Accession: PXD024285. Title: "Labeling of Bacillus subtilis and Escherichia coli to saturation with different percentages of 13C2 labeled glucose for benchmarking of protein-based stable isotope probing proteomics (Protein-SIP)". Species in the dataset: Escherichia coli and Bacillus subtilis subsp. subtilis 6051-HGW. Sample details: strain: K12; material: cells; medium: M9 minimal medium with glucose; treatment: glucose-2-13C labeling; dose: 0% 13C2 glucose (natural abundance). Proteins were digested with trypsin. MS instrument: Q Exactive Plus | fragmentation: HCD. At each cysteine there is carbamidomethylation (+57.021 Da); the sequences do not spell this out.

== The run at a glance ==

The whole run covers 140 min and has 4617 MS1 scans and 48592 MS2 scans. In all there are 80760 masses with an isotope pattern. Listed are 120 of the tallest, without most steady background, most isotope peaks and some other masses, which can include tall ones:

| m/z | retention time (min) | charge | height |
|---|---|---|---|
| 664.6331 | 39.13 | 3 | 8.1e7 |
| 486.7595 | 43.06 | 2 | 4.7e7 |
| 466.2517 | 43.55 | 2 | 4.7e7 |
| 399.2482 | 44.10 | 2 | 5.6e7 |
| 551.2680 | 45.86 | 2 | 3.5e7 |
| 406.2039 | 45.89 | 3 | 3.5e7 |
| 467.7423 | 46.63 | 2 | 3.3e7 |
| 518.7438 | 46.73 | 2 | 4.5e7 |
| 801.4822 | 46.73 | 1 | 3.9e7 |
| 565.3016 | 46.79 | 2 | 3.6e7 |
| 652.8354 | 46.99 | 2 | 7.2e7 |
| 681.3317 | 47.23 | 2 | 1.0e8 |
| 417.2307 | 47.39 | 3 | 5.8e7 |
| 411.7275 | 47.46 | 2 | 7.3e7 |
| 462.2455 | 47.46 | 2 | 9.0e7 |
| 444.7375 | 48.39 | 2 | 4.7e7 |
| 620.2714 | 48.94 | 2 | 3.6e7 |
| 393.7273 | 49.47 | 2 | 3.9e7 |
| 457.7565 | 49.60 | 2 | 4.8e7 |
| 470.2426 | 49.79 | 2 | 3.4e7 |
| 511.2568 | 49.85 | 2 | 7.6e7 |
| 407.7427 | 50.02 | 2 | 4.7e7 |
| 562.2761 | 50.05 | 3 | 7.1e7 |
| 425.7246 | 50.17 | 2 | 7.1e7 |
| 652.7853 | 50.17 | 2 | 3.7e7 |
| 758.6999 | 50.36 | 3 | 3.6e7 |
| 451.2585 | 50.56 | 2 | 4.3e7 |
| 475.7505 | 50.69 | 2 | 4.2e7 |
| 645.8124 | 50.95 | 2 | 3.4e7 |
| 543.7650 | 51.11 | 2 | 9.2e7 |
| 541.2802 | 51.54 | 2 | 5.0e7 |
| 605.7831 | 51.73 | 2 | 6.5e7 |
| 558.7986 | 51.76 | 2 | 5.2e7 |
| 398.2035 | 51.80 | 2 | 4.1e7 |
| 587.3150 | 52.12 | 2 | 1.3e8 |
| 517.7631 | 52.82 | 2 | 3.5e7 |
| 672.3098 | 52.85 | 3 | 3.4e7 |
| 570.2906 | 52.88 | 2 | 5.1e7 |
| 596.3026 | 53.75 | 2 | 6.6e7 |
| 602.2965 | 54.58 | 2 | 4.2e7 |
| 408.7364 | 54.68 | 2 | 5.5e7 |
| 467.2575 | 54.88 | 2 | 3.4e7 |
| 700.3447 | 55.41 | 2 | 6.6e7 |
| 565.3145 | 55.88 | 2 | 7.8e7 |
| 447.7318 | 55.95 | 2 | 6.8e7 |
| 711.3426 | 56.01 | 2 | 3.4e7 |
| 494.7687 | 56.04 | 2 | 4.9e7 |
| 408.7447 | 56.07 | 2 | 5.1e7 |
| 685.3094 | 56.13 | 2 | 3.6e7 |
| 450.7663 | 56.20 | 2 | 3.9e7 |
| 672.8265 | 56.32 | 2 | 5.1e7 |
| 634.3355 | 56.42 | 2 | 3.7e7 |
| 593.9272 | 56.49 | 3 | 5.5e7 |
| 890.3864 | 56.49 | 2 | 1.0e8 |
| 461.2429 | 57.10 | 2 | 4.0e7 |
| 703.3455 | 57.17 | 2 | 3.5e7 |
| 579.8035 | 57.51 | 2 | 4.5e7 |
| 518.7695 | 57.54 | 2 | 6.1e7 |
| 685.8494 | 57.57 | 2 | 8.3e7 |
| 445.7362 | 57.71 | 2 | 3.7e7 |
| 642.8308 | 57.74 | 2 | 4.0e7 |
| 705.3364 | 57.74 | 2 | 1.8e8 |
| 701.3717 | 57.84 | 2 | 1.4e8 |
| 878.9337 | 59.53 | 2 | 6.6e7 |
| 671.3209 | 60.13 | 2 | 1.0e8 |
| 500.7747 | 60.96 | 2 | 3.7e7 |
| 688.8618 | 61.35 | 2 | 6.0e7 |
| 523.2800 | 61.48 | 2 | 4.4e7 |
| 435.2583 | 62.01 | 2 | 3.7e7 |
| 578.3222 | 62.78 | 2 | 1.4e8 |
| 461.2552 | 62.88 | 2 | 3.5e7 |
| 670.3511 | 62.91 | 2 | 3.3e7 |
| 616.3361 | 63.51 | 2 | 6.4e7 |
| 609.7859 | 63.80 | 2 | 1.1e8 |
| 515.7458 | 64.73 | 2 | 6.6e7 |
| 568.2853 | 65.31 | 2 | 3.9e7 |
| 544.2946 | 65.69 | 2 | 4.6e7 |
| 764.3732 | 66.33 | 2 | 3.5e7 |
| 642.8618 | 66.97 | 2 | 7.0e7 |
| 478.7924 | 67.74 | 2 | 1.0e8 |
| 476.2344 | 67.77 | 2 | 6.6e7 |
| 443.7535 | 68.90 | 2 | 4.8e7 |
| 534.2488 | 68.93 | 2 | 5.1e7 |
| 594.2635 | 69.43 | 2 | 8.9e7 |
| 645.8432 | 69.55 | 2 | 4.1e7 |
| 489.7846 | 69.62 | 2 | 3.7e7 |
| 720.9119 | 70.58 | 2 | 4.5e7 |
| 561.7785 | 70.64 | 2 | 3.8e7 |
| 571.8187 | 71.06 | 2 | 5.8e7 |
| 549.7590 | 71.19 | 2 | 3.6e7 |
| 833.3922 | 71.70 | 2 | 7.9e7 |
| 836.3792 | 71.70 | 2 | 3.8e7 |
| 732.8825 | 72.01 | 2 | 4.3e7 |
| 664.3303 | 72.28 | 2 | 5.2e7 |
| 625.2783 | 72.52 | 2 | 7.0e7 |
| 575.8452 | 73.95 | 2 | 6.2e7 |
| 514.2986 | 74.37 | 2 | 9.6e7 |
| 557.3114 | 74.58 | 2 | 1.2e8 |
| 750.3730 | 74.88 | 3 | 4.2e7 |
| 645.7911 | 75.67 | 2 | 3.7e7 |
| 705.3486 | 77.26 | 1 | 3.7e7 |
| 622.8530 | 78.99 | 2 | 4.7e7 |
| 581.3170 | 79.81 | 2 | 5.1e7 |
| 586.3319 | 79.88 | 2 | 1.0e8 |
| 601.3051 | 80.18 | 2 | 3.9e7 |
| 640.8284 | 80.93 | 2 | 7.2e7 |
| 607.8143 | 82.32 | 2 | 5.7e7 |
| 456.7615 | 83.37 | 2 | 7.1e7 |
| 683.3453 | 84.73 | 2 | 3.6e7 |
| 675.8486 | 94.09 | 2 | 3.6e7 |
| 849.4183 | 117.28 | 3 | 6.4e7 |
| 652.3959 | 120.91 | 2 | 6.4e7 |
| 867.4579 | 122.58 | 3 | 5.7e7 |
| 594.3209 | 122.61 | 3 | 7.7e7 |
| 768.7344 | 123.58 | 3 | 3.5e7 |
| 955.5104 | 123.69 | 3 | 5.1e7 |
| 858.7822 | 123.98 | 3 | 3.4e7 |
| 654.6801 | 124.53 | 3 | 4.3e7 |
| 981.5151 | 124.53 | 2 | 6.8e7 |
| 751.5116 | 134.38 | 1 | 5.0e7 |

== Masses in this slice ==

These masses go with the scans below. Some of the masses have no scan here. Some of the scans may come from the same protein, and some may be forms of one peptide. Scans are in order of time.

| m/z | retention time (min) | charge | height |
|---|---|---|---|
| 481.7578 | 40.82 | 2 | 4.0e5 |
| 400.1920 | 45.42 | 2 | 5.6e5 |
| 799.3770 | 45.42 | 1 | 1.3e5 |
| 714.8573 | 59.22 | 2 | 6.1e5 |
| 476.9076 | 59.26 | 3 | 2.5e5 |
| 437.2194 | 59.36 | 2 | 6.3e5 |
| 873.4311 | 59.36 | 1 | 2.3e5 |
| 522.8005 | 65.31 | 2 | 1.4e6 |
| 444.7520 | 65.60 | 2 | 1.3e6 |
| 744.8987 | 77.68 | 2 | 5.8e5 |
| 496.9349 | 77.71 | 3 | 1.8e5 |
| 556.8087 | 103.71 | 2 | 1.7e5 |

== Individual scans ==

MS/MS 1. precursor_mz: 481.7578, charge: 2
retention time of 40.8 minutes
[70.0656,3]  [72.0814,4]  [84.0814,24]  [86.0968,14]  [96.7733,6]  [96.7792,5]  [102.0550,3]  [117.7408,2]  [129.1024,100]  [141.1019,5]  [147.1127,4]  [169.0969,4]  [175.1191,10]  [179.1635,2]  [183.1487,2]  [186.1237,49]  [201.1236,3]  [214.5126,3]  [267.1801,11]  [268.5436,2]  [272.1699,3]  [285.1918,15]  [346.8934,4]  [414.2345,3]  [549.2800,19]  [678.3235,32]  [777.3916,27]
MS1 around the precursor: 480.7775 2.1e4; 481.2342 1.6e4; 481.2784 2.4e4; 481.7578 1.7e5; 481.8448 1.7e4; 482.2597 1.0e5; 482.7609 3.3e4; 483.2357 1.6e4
Interpretation: GKVECTLR
Certainty: 99%
Competing matches: none
Protein: Endoribonuclease YicC (yicC, P23839)
Peaks accounted for:
175.1191  y1
549.2800  y4
678.3235  y5
777.3916  y6
186.1237  b2
285.1918  b3
414.2345  b4
169.0969  b2-NH3
267.1801  b3-H2O
72.0814  immonium V
84.0814  immonium K-NH3
86.0968  immonium L/I
102.0550  immonium E

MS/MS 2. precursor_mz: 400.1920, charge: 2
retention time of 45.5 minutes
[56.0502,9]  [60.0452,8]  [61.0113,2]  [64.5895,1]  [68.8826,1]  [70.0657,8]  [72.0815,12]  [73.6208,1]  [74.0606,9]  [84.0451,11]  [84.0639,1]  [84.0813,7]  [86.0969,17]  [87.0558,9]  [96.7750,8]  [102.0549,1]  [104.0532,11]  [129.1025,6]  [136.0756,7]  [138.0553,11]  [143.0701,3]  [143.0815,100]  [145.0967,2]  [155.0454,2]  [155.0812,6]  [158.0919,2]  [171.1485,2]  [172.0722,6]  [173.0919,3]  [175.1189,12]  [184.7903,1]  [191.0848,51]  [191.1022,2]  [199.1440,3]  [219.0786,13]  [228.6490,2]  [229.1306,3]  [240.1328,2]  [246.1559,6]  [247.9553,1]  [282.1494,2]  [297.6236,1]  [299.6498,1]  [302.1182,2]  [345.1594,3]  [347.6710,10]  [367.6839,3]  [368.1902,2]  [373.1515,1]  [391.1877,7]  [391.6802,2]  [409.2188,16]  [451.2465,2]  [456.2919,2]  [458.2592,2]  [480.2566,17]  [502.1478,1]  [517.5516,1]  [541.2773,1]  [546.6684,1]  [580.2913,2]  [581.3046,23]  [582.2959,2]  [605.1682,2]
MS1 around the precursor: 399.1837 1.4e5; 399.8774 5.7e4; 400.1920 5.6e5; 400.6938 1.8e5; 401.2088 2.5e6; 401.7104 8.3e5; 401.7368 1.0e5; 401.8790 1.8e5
Interpretation: SMTAYAR
Certainty: 99%
Competing matches: none
Protein: Endoribonuclease YicC (yicC, P23839)
Peaks accounted for:
175.1189  y1
246.1559  y2
409.2188  y3
480.2566  y4
581.3046  y5
219.0786  b2
158.0919  y1-NH3
229.1306  y2-NH3
282.1494  y5-H2O²⁺
347.6710  y6-H2O²⁺
302.1182  b3-H2O
373.1515  b4-H2O
60.0452  a1
191.0848  a2
391.1877  parent-H2O²⁺
391.6802  parent-NH3²⁺
145.0967  int. TA-CO
155.0812  int. TA-H2O
173.0919  int. TA
74.0606  immonium T
104.0532  immonium M
136.0756  immonium Y

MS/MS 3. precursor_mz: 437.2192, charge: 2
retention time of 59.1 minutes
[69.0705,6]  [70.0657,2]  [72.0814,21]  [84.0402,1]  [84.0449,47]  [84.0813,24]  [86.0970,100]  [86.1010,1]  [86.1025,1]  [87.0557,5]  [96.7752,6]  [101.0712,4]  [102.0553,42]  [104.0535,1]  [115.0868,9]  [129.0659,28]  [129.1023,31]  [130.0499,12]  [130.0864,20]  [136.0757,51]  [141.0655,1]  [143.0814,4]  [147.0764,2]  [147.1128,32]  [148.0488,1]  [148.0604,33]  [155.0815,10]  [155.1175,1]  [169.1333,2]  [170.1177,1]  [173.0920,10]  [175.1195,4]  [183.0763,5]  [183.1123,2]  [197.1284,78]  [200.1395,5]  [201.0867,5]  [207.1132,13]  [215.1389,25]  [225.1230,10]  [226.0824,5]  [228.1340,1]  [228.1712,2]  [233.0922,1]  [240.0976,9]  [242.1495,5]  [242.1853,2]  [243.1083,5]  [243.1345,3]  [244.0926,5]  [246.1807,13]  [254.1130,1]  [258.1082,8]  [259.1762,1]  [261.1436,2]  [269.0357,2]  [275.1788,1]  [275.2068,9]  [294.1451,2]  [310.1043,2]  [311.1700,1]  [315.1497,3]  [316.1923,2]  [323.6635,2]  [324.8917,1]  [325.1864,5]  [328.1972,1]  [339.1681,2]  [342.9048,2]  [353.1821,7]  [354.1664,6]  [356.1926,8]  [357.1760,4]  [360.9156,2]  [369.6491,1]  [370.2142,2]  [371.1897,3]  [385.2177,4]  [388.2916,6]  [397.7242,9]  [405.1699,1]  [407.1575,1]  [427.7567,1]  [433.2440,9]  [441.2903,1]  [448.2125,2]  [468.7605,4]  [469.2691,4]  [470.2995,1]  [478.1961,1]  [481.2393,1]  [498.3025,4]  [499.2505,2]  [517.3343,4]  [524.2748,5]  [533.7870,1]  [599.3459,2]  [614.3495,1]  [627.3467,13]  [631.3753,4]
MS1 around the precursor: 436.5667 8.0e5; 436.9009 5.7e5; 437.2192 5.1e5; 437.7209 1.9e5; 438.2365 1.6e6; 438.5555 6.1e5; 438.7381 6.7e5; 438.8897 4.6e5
Interpretation: EQIQNIE
Certainty: 85%
Competing matches: none
Protein: Endoribonuclease YicC (yicC, P23839)
Peaks accounted for:
148.0604  y1
261.1436  y2
258.1082  b2
371.1897  b3
499.2505  b4
130.0499  y1-H2O
243.1345  y2-H2O
357.1760  y3-H2O
240.0976  b2-H2O
353.1821  b3-H2O
354.1664  b3-NH3
481.2393  b4-H2O
102.0553  a1
356.1926  int. IQN
84.0449  immonium E-H2O
86.0970  immonium L/I
87.0557  immonium N
101.0712  immonium Q

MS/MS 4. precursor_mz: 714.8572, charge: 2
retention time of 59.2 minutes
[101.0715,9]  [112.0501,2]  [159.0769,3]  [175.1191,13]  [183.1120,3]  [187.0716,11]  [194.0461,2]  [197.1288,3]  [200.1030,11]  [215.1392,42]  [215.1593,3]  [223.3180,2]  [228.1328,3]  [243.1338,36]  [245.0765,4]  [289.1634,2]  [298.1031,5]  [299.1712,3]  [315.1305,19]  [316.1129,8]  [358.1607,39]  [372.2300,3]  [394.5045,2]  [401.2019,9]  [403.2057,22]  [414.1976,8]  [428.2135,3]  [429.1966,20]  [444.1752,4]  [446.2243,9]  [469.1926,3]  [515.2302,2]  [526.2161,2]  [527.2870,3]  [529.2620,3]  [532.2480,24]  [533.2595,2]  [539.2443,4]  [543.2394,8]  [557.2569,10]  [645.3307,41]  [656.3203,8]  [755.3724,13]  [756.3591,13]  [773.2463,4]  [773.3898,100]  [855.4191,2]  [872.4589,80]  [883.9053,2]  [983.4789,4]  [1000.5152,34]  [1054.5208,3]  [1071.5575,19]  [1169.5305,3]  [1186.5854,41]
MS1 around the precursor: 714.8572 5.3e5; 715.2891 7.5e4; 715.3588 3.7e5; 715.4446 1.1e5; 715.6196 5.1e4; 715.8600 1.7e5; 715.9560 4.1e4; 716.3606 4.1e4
Interpretation: LEDAQVQLENNR
Certainty: 99%
Competing matches: none
Protein: Endoribonuclease YicC (yicC, P23839)
Peaks accounted for:
175.1191  y1
289.1634  y2
403.2057  y3
532.2480  y4
645.3307  y5
773.3898  y6
872.4589  y7
1000.5152  y8
1071.5575  y9
1186.5854  y10
243.1338  b2
358.1607  b3
429.1966  b4
557.2569  b5
656.3203  b6
755.3724  y6-H2O
756.3591  y6-NH3
1054.5208  y9-NH3
539.2443  b5-H2O
215.1392  a2
401.2019  a4
529.2620  a5
159.0769  int. DA-CO
187.0716  int. DA
200.1030  int. AQ
228.1328  int. QV
245.0765  int. ED
298.1031  int. EDA-H2O
299.1712  int. AQV
315.1305  int. DAQ
316.1129  int. EDA
414.1976  int. DAQV
444.1752  int. EDAQ
101.0715  immonium Q

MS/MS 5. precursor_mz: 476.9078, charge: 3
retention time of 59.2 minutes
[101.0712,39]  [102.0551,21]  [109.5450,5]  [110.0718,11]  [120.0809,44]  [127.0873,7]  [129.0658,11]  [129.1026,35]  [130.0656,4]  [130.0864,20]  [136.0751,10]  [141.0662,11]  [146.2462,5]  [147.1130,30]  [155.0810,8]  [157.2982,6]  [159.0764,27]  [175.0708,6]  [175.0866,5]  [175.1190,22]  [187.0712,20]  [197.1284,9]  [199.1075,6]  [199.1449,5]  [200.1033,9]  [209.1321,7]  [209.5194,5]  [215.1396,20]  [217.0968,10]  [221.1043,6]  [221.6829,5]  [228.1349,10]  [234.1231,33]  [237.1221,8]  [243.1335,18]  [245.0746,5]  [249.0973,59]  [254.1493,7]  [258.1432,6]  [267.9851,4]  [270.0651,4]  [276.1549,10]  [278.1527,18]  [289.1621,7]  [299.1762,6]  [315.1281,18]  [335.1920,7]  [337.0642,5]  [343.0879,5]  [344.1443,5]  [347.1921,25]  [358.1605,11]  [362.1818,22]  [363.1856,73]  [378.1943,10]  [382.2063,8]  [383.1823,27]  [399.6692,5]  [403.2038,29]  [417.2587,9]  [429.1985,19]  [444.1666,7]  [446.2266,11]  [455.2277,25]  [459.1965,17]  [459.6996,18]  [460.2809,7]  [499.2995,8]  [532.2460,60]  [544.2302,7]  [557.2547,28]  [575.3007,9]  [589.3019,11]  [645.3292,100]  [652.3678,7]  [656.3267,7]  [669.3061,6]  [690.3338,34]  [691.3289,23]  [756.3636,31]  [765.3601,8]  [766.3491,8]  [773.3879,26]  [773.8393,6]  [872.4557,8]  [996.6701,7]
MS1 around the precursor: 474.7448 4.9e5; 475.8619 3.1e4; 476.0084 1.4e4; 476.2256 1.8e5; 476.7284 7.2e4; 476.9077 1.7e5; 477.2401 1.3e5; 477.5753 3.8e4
Same neutral mass as scan 4, in a different charge state and at about the same time. Shared peaks include that scan's b6, y1, y2, y3, y4, y5, y6 and y7.
Interpretation: LEDAQVQLENNR
Certainty: 99%
Competing matches: none
Protein: Endoribonuclease YicC (yicC, P23839)
Peaks accounted for:
175.1190  y1
289.1621  y2
403.2038  y3
532.2460  y4
645.3292  y5
773.3879  y6
872.4557  y7
243.1335  b2
358.1605  b3
429.1985  b4
557.2547  b5
656.3267  b6
756.3636  y6-NH3
378.1943  y6-H2O²⁺
215.1396  a2
315.1281  int. DAQ
101.0712  immonium Q
102.0551  immonium E

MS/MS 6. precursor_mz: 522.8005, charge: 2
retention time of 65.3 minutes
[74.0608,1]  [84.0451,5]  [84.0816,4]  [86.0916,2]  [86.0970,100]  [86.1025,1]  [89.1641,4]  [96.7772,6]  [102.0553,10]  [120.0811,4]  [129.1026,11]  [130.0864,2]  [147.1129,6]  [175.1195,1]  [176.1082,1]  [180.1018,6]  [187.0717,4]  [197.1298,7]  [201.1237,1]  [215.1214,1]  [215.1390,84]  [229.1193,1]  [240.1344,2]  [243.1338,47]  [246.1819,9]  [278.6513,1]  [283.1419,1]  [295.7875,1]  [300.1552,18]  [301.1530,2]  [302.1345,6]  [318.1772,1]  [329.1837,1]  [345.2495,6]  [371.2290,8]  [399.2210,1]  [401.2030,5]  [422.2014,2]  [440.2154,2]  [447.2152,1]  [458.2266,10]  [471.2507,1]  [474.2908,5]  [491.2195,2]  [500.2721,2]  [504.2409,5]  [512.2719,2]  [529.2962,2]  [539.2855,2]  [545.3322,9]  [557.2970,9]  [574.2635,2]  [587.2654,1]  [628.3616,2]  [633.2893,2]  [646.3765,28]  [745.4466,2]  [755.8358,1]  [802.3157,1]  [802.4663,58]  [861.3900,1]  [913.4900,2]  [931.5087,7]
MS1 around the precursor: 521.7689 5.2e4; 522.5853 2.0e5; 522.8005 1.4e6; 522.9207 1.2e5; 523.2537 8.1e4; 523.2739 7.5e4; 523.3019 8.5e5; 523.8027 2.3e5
Interpretation: LEGVTAEVVK
Certainty: 99%
Competing matches: none
Protein: Endoribonuclease YicC (yicC, P23839)
Peaks accounted for:
147.1129  y1
246.1819  y2
345.2495  y3
474.2908  y4
545.3322  y5
646.3765  y6
745.4466  y7
802.4663  y8
931.5087  y9
243.1338  b2
300.1552  b3
399.2210  b4
500.2721  b5
129.1026  y1-H2O
130.0864  y1-NH3
628.3616  y6-H2O
913.4900  y9-H2O
215.1390  a2
371.2290  a4
187.0717  int. EG
201.1237  int. VT
229.1193  int. EV
302.1345  int. TAE
329.1837  int. GVTA
401.2030  int. VTAE
74.0608  immonium T
84.0451  immonium E-H2O
84.0816  immonium K-NH3
86.0970  immonium L/I
102.0553  immonium E

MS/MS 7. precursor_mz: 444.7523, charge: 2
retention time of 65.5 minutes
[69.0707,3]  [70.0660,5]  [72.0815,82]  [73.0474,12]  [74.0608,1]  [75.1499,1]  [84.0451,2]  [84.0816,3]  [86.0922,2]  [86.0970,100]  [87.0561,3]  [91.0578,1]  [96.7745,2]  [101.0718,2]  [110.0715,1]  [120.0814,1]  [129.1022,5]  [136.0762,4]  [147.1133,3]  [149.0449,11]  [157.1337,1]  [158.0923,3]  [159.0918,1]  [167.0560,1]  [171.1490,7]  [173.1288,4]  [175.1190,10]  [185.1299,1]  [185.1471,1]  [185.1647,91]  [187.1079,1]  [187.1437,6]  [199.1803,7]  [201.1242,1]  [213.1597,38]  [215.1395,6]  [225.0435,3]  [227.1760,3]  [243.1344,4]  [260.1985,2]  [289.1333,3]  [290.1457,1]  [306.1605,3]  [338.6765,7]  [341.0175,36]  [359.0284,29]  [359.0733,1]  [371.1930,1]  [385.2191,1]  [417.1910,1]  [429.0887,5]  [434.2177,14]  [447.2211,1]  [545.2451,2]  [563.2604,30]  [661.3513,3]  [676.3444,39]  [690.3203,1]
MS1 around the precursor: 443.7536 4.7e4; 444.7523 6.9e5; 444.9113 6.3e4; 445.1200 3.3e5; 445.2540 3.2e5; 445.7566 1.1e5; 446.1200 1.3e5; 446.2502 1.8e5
Interpretation: VLIEQMR
Certainty: 99%
Competing matches: none
Protein: Endoribonuclease YicC (yicC, P23839)
Peaks accounted for:
175.1190  y1
306.1605  y2
434.2177  y3
563.2604  y4
676.3444  y5
338.6765  y5²⁺
213.1597  b2
158.0923  y1-NH3
289.1333  y2-NH3
417.1910  y3-NH3
545.2451  y4-H2O
185.1647  a2
199.1803  int. LI-CO
215.1395  int. IE-CO
227.1760  int. LI
243.1344  int. IE
371.1930  int. IEQ
72.0815  immonium V
84.0451  immonium E-H2O
86.0970  immonium L/I
101.0718  immonium Q

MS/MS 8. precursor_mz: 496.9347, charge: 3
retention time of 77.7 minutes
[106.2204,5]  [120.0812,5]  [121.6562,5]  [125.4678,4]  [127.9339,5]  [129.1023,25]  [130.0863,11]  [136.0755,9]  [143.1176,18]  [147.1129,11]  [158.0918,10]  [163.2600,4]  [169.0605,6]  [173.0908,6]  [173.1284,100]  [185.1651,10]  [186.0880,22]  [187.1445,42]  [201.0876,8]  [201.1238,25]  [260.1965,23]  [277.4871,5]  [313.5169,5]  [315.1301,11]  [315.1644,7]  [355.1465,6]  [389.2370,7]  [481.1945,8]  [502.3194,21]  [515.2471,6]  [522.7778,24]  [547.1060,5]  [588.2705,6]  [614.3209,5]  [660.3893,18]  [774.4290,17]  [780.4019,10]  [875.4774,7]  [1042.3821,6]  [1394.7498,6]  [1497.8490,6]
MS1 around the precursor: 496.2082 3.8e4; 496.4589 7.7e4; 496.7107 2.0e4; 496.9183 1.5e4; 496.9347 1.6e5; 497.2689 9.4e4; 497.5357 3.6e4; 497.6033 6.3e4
Interpretation: SINAEVTNSAIELK
Certainty: 99%
Competing matches: none
Protein: Endoribonuclease YicC (yicC, P23839)
Peaks accounted for:
147.1129  y1
260.1965  y2
389.2370  y3
502.3194  y4
660.3893  y6
774.4290  y7
875.4774  y8
201.1238  b2
315.1644  b3
515.2471  b5
614.3209  b6
129.1023  y1-H2O
130.0863  y1-NH3
173.1284  a2
158.0918  int. NA-CO
173.0908  int. AE-CO
186.0880  int. NA
201.0876  int. AE
315.1301  int. NAE

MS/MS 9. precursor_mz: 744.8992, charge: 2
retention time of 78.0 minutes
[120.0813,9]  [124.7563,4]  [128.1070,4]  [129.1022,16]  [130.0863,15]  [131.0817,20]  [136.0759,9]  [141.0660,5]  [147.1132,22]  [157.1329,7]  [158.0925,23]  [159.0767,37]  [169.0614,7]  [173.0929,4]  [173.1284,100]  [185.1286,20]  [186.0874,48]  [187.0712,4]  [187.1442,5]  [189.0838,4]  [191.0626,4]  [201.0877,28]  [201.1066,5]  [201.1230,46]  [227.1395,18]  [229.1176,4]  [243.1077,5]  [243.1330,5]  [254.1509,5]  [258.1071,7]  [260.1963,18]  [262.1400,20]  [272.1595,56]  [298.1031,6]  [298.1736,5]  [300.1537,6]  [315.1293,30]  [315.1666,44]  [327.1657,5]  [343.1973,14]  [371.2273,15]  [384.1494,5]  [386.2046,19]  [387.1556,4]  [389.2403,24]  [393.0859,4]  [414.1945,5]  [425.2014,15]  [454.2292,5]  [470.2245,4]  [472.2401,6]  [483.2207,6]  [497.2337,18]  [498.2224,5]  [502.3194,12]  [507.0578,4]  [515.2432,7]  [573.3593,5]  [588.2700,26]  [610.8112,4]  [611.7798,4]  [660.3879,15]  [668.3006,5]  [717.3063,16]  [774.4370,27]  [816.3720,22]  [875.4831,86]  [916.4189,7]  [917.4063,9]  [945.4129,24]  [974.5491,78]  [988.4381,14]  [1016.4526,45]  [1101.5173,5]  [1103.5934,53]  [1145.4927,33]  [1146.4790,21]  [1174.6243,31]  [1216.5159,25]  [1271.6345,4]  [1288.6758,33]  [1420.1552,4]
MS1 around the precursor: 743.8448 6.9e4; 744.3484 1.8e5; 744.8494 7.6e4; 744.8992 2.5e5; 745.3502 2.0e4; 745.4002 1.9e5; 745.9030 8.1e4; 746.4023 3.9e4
The same neutral mass as scan 8, at another charge and at about the same time. Recurring here: that scan's b5, y1, y2, y3, y4, y6, y7 and y8.
Interpretation: SINAEVTNSAIELK
Certainty: 99%
Competing matches: none
Protein: Endoribonuclease YicC (yicC, P23839)
Peaks accounted for:
147.1132  y1
260.1963  y2
389.2403  y3
502.3194  y4
573.3593  y5
660.3879  y6
774.4370  y7
875.4831  y8
974.5491  y9
1103.5934  y10
1174.6243  y11
1288.6758  y12
201.1230  b2
315.1666  b3
386.2046  b4
515.2432  b5
916.4189  b9
129.1022  y1-H2O
130.0863  y1-NH3
371.2273  y3-H2O
1271.6345  y12-NH3
497.2337  b5-H2O
498.2224  b5-NH3
173.1284  a2
131.0817  int. SA-CO
141.0660  int. SA-H2O
157.1329  int. AI-CO
158.0925  int. NA-CO
159.0767  int. SA
173.0929  int. AE-CO
185.1286  int. AI
186.0874  int. NA
201.0877  int. AE
229.1176  int. EV
243.1330  int. IE
254.1509  int. SAI-H2O
272.1595  int. SAI
300.1537  int. AEV
315.1293  int. NAE
414.1945  int. NAEV

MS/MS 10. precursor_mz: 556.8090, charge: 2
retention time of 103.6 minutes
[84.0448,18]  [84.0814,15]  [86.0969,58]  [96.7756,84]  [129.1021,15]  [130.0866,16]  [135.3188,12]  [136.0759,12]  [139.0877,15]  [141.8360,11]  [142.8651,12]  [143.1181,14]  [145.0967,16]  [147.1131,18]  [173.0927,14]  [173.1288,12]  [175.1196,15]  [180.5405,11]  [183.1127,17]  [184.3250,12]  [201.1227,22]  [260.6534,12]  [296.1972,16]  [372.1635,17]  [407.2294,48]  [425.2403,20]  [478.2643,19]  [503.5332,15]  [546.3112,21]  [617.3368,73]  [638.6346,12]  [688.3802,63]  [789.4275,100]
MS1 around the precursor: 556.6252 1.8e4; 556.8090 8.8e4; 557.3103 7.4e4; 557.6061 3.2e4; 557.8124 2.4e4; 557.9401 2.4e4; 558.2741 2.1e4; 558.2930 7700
Interpretation: (pyro)-QLVTAANWVK
Certainty: 99%
Competing matches: none
Protein: Endoribonuclease YicC (yicC, P23839)
Peaks accounted for:
147.1131  y1
617.3368  y5
688.3802  y6
789.4275  y7
425.2403  b4
129.1021  y1-H2O
130.0866  y1-NH3
407.2294  b4-H2O
478.2643  b5-H2O
84.0448  a1
296.1972  a3
145.0967  int. TA-CO
173.0927  int. TA
173.1288  int. VT-CO
183.1127  int. VT-H2O
201.1227  int. VT
84.0814  immonium K-NH3
86.0969  immonium L/I

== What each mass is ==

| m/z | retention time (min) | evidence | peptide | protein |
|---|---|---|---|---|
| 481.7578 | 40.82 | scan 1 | GKVECTLR | yicC |
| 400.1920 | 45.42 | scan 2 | SMTAYAR | yicC |
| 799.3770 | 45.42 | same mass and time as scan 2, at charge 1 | SMTAYAR | yicC |
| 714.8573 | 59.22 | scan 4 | LEDAQVQLENNR | yicC |
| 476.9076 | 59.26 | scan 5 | LEDAQVQLENNR | yicC |
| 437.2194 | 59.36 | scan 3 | EQIQNIE | yicC |
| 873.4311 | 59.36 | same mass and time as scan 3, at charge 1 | EQIQNIE | yicC |
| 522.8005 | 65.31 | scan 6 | LEGVTAEVVK | yicC |
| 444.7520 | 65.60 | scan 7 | VLIEQMR | yicC |
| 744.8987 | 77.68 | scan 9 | SINAEVTNSAIELK | yicC |
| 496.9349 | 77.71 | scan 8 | SINAEVTNSAIELK | yicC |
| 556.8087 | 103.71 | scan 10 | (pyro)-QLVTAANWVK | yicC |

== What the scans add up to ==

- Scans 1, 2, 3, 4, 5, 6, 7, 8, 9 and 10: 8 peptides of Endoribonuclease YicC (yicC, P23839). These scans cover residues 4-10, 60-67, 87-96, 160-169, 189-200 and 260-287 of its 287 residues.